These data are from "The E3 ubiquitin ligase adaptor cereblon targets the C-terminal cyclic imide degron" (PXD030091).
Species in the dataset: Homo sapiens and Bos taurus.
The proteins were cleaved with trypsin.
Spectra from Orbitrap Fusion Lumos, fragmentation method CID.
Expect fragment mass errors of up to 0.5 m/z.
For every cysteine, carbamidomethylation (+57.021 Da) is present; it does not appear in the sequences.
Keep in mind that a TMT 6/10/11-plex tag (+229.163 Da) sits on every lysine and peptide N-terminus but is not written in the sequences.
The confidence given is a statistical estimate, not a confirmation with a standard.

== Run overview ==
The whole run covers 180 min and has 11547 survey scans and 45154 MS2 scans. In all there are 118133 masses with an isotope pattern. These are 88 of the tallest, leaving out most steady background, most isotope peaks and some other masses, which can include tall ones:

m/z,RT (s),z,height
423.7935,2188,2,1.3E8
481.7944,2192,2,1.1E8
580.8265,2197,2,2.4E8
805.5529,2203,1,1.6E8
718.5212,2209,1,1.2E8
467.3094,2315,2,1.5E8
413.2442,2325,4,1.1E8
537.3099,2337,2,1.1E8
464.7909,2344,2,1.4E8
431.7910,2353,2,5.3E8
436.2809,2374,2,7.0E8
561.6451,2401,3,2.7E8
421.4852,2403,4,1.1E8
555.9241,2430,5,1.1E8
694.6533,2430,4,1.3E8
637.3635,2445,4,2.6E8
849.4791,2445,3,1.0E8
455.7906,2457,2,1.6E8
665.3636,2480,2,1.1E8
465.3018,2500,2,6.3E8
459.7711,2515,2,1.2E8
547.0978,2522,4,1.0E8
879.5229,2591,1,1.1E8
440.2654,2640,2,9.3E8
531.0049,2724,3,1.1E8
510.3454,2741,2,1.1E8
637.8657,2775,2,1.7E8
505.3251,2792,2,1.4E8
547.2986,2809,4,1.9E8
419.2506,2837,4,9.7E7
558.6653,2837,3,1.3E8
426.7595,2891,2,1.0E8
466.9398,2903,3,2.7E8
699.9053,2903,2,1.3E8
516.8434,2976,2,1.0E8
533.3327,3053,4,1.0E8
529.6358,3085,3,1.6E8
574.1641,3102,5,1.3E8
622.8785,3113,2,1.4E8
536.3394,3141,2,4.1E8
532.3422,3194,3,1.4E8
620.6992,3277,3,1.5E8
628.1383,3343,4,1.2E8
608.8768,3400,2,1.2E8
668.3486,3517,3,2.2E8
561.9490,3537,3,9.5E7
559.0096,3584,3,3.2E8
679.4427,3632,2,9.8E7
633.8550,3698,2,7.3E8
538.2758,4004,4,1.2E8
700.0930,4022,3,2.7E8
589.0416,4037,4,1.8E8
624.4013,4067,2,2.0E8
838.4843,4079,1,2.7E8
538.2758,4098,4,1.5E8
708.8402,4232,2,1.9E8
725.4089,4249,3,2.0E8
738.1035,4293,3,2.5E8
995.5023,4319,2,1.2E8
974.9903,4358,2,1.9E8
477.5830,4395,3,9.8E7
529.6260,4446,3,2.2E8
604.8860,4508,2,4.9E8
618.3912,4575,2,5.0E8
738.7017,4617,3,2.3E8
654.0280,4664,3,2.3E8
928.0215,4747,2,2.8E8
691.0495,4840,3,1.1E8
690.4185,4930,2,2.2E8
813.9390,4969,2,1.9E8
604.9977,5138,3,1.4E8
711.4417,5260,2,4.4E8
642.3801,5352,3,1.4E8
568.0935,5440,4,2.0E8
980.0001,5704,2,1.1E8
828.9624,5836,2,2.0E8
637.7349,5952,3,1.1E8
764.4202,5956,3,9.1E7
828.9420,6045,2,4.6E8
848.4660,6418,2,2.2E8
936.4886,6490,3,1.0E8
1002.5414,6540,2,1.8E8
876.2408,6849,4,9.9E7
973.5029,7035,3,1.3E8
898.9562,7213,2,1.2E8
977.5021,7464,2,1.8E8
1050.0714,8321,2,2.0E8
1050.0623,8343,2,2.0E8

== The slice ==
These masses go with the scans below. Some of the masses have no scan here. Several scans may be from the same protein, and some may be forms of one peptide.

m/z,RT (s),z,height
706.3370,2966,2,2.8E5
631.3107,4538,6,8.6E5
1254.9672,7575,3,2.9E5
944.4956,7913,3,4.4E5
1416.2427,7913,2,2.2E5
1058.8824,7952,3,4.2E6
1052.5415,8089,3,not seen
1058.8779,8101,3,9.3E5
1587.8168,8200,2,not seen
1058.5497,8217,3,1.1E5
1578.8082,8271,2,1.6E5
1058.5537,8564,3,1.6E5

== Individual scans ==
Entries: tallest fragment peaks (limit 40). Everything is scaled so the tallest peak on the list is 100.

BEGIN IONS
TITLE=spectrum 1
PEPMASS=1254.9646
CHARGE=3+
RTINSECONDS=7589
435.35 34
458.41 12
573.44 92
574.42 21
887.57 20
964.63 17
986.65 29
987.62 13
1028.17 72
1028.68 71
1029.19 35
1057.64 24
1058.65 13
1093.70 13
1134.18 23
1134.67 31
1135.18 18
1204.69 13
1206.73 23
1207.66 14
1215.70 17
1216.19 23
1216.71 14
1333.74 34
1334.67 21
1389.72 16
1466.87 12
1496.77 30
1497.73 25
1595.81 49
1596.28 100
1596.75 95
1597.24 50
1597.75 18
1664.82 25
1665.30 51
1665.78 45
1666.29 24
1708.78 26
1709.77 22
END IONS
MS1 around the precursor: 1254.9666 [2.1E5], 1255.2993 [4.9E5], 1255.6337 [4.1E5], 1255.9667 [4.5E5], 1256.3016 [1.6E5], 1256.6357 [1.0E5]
Assignments: 435.35 y3; 458.41 b2; 573.44 b3; 574.42 b3 iso1; 887.57 b6; 964.63 y6; 986.65 b7; 987.62 b7 iso1; 1028.17 y15(2+); 1057.64 b8; 1058.65 b8 iso1; 1093.70 y7; 1134.18 y17(2+); 1204.69 b9; 1206.73 y8; 1207.66 y8 iso1; 1215.70 y18(2+); 1333.74 b10; 1334.67 b10 iso1; 1466.87 y10; 1496.77 b11; 1497.73 b11 iso1; 1596.28 y25(2+); 1665.30 b25(2+); 1708.78 b13 or y27-18(2+)
Proposed peptide: VEN[Deamidated]GAWVAFEYPDFQGQQFILEKGDYPR, probability 0.98

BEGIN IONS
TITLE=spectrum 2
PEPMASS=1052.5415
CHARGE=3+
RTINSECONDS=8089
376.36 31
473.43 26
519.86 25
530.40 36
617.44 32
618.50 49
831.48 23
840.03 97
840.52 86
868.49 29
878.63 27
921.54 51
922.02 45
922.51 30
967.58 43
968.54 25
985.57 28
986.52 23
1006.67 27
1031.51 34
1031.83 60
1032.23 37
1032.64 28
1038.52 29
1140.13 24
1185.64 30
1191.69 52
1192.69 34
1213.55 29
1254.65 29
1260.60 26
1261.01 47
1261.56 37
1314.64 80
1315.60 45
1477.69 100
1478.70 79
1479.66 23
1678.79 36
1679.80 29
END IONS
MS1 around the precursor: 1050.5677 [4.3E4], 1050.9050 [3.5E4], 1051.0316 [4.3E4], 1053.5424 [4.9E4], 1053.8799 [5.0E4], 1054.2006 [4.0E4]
Assignments: 376.36 y1; 519.86 b8(2+); 618.50 y3; 840.03 y12(2+); 868.49 b6; 878.63 y5; 921.54 y13(2+); 967.58 b7; 968.54 b7 iso1; 1006.67 y6; 1038.52 b8; 1185.64 b9; 1191.69 y8; 1192.69 y8 iso1; 1213.55 b19(2+); 1260.60 b20-18(2+); 1314.64 b10; 1315.60 b10 iso1; 1477.69 b11; 1478.70 b11 iso1; 1678.79 y12; 1679.80 y12 iso1
Proposed peptide: VE[Dehydrated]NGAWVAFEYPDFQGQQFILEK, probability 0.80

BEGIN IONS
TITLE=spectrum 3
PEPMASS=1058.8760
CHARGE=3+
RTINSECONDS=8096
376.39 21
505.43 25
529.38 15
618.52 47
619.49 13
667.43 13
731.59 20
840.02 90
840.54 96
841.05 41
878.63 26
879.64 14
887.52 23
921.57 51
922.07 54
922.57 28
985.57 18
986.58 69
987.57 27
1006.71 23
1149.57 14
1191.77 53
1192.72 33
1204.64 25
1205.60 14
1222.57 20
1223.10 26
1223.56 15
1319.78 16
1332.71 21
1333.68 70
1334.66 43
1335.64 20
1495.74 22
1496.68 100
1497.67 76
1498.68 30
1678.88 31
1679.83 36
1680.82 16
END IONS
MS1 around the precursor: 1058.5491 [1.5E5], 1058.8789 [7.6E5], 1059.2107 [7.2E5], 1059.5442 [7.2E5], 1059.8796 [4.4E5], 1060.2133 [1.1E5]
Against scan 1, the neutral mass is about 588.27 Da lighter. Recurring here: scan 1's b6, b7, b9, b10 and b11. Moved by the same mass, divided by the ion's charge: that scan's y6 to 376.39 (y1 here), y7 to 505.43 (y2 here), y8 to 618.52 (y3 here), y10 to 878.63 (y5 here), y17(2+) to 840.02 (y12(2+) here).
Assignments: 376.39 y1; 505.43 y2; 529.38 b8(2+); 618.52 y3; 619.49 y3 iso1; 667.43 b10(2+); 731.59 y4; 840.02 y12(2+); 878.63 y5; 879.64 y5 iso1; 887.52 b6; 921.57 y13(2+); 986.58 b7; 987.57 b7 iso1; 1006.71 y6; 1191.77 y8; 1192.72 y8 iso1; 1204.64 b9; 1205.60 b9 iso1; 1222.57 b19(2+); 1319.78 y9; 1333.68 b10; 1334.66 b10 iso1; 1496.68 b11; 1497.67 b11 iso1; 1678.88 y12; 1679.83 y12 iso1
Proposed peptide: VEN[Deamidated]GAWVAFEYPDFQGQQFILEK, probability 0.90

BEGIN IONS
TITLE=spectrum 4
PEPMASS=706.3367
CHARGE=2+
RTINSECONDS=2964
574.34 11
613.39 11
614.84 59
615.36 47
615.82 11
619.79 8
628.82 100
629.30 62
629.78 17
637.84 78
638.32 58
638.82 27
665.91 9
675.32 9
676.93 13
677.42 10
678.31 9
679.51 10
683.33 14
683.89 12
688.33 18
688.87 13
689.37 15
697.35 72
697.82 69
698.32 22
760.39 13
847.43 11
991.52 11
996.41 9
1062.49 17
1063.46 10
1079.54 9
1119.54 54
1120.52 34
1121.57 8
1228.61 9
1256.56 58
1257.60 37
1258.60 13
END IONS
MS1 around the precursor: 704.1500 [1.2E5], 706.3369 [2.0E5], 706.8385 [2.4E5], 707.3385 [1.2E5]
Assignments: 574.34 b3; 628.82 b10(2+); 697.35 precursor-18(2+); 760.39 b4; 847.43 b5; 991.52 b7; 996.41 y10; 1062.49 b8; 1063.46 b8 iso1; 1119.54 b9; 1120.52 b9 iso1; 1228.61 a10; 1256.56 b10; 1257.60 b10 iso1
Proposed peptide: WSAWSGSAGHH, probability 0.99

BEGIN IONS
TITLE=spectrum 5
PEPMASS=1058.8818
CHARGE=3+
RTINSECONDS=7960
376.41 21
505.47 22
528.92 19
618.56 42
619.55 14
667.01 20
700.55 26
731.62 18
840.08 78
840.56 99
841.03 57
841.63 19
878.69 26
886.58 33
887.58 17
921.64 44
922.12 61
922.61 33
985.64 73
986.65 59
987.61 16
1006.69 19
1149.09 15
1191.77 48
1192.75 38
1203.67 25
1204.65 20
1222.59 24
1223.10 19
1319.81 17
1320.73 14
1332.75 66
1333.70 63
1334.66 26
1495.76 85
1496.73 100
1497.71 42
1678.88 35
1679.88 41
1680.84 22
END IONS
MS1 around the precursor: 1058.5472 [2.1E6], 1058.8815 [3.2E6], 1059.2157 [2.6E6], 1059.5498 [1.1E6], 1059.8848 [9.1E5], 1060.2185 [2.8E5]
Assignments: 376.41 y1; 505.47 y2; 528.92 b8(2+); 618.56 y3; 619.55 y3 iso1; 667.01 b10(2+); 700.55 b5; 731.62 y4; 840.56 y12(2+); 878.69 y5; 886.58 b6; 887.58 b6 iso1; 922.12 y13(2+); 985.64 b7; 1006.69 y6; 1149.09 b18(2+); 1191.77 y8; 1192.75 y8 iso1; 1203.67 b9; 1204.65 b9 iso1; 1222.59 b19(2+); 1332.75 b10; 1333.70 b10 iso1; 1495.76 b11; 1679.88 y12; 1680.84 y12 iso1
Proposed peptide: VENGAWVAFEYPDFQ[Deamidated]GQQFILEK, probability 0.35 / VENGAWVAFEYPDFQGQQFILEK as its M+1 isotope, probability 0.25 / VENGAWVAFEYPDFQGQ[Deamidated]QFILEK, probability 0.20 / VEN[Deamidated]GAWVAFEYPDFQGQQFILEK, probability 0.05

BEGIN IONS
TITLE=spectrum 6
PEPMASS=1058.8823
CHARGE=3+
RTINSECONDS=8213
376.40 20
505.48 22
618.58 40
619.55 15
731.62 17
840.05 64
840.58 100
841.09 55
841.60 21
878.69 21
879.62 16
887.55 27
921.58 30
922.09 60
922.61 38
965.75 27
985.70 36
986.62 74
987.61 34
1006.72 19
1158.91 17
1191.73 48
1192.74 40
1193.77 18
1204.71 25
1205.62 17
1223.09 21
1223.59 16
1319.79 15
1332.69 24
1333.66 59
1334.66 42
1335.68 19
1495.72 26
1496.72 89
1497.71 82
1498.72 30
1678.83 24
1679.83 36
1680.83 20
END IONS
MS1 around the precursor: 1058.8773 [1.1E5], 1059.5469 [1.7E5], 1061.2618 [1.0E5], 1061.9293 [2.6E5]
The same precursor as scan 3, but 2 min later. Shared peaks include that scan's y4, y5, y6, y8, y9, y12, y12(2+) and y13(2+).
Assignments: 376.40 y1; 505.48 y2; 618.58 y3; 619.55 y3 iso1; 731.62 y4; 840.05 y12(2+); 878.69 y5; 887.55 b6; 921.58 y13(2+); 986.62 b7; 987.61 b7 iso1; 1006.72 y6; 1191.73 y8; 1192.74 y8 iso1; 1204.71 b9; 1205.62 b9 iso1; 1319.79 y9; 1333.66 b10; 1334.66 b10 iso1; 1496.72 b11; 1497.71 b11 iso1; 1678.83 y12
Proposed peptide: VEN[Deamidated]GAWVAFEYPDFQGQQFILEK, probability 0.85

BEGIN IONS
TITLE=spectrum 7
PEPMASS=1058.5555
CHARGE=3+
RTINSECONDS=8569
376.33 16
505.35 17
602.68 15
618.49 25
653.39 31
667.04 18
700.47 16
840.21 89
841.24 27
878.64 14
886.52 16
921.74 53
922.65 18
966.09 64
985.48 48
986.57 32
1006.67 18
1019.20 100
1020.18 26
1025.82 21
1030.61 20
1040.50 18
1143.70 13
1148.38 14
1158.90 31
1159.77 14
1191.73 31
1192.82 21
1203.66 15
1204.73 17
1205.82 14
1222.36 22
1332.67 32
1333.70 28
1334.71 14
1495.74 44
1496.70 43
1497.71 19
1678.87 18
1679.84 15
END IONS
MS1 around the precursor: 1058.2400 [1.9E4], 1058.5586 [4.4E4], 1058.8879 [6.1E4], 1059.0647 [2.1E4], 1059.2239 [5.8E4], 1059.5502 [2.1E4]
Compared with scan 3, this peptide measures about 0.96 Da lighter. Shared peaks include scan 3's y2, y3, y5, y6, y8, y12, y12(2+) and y13(2+).
Assignments: 376.33 y1; 505.35 y2; 618.49 y3; 667.04 b10(2+); 700.47 b5; 840.21 y12(2+); 878.64 y5; 886.52 b6; 921.74 y13(2+); 985.48 b7; 986.57 b7 iso1; 1006.67 y6; 1148.38 b18(2+); 1191.73 y8; 1192.82 y8 iso1; 1203.66 b9; 1222.36 b19(2+); 1332.67 b10; 1333.70 b10 iso1; 1495.74 b11; 1496.70 b11 iso1; 1678.87 y12; 1679.84 y12 iso1
Proposed peptide: VENGAWVAFEYPDFQGQQFILEK, probability 0.90

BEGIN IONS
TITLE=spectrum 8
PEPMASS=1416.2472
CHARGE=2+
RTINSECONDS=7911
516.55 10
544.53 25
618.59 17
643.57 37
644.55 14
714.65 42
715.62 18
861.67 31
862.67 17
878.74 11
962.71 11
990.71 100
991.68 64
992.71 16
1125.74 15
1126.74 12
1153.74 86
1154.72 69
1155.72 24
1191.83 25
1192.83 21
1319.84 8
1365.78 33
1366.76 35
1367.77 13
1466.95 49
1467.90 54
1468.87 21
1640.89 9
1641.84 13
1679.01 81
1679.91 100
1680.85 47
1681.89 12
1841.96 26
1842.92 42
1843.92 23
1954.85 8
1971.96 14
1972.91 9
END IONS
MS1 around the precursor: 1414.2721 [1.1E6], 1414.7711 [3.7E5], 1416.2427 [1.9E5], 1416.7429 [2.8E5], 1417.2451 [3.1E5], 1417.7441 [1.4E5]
Compared with scan 7, this peptide measures about 342.16 Da lighter. The peaks in common include that scan's y3, y5, y8 and y12. Moved by the same mass: that scan's b6 to 544.53 (b3 here), b7 to 643.57 (b4 here), b9 to 861.67 (b6 here), b10 to 990.71 (b7 here), b11 to 1153.74 (b8 here).
Assignments: 516.55 a3; 544.53 b3; 618.59 y3; 643.57 b4; 644.55 b4 iso1; 714.65 b5; 715.62 b5 iso1; 861.67 b6; 862.67 b6 iso1; 878.74 y5; 962.71 a7; 990.71 b7; 991.68 b7 iso1; 1125.74 a8; 1153.74 b8; 1154.72 b8 iso1; 1191.83 y8; 1192.83 y8 iso1; 1319.84 y9; 1365.78 b10; 1366.76 b10 iso1; 1466.95 y10; 1467.90 y10 iso1; 1640.89 b12; 1679.01 y12; 1679.91 b13-18; 1680.85 b13-18 iso1; 1841.96 y13
Proposed peptide: GAWVAFEYPDFQGQQFILEK, probability 0.99

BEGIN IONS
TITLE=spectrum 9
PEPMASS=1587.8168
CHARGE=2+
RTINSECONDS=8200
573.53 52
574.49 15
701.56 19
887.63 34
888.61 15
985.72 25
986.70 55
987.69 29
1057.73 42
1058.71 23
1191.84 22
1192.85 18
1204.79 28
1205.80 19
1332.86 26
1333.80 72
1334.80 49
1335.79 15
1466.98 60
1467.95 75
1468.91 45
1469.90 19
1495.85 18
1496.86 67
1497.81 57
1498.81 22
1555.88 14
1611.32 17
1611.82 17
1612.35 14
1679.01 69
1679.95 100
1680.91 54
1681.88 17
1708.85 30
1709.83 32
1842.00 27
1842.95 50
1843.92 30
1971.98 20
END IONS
The same neutral mass as scan 6, at another charge and at about the same time. Recurring here: scan 6's b6, b7, b9, b10, b11, y8 and y12.
Assignments: 573.53 b3; 574.49 b3 iso1; 701.56 b5; 887.63 b6; 888.61 b6 iso1; 986.70 b7; 987.69 b7 iso1; 1057.73 b8; 1058.71 b8 iso1; 1191.84 y8; 1192.85 y8 iso1; 1204.79 b9; 1205.80 b9 iso1; 1333.80 b10; 1334.80 b10 iso1; 1466.98 y10; 1496.86 b11; 1497.81 b11 iso1; 1679.01 y12; 1708.85 b13; 1709.83 b13 iso1; 1842.00 y13
Proposed peptide: VEN[Deamidated]GAWVAFEYPDFQGQQFILEK, probability 0.85

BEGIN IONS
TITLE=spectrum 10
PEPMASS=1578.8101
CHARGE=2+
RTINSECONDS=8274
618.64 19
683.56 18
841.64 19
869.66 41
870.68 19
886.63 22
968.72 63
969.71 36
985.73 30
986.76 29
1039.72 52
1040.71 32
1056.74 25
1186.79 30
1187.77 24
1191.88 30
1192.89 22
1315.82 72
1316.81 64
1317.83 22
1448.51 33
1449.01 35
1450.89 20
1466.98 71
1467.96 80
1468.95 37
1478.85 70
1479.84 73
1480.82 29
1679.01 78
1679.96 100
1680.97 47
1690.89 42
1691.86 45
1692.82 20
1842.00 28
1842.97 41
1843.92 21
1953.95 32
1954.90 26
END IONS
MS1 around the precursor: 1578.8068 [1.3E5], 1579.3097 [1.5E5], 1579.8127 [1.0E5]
Assignments: no assignments
Proposed peptide: not identified

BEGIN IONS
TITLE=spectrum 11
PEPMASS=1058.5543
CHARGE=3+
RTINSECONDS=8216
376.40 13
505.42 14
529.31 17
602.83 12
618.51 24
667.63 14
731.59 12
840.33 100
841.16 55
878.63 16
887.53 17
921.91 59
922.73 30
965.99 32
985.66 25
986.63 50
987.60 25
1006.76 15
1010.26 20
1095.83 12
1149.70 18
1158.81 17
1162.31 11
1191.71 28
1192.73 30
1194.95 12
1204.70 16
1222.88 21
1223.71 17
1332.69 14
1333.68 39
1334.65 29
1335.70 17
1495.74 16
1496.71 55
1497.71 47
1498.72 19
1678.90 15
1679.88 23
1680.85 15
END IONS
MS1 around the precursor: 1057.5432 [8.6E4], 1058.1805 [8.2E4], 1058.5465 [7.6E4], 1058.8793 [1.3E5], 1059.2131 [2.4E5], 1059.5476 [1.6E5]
Same precursor as scan 7, but 6 min earlier. Recurring here: that scan's y2, y3, y5, y6, y8, y12, y12(2+) and y13(2+).
Assignments: 376.40 y1; 505.42 y2; 618.51 y3; 731.59 y4; 840.33 y12(2+); 878.63 y5; 921.91 y13(2+); 985.66 b7; 1006.76 y6; 1191.71 y8; 1332.69 b10; 1495.74 b11; 1678.90 y12
Proposed peptide: VENGAWVAFEYPDFQGQQFILEK, probability 0.90

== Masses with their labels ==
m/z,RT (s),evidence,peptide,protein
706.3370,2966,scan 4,WSAWSGSAGHH,CRYBA2
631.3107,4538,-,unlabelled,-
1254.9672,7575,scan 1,VEN[Deamidated]GAWVAFEYPDFQGQQFILEKGDYPR,CRYBA2
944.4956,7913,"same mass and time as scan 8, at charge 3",GAWVAFEYPDFQGQQFILEK,CRYBA2
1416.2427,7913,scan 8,GAWVAFEYPDFQGQQFILEK,CRYBA2
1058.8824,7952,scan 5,VENGAWVAFEYPDFQ[Deamidated]GQQFILEK (modification uncertain),CRYBA2
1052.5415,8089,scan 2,VE[Dehydrated]NGAWVAFEYPDFQGQQFILEK (uncertain),"CRYBA2, if the peptide is right"
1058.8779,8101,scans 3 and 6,VEN[Deamidated]GAWVAFEYPDFQGQQFILEK,CRYBA2
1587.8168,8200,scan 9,VEN[Deamidated]GAWVAFEYPDFQGQQFILEK,CRYBA2
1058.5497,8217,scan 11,VENGAWVAFEYPDFQGQQFILEK,CRYBA2
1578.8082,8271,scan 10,unlabelled,-
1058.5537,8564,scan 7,VENGAWVAFEYPDFQGQQFILEK,CRYBA2

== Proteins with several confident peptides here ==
- Scans 1, 3, 4, 5, 6, 7, 8, 9 and 11: 4 peptides of Beta-crystallin A2 (CRYBA2, P26444). These scans cover residues 50-88 of its 197 residues. Scan 2 may belong here too.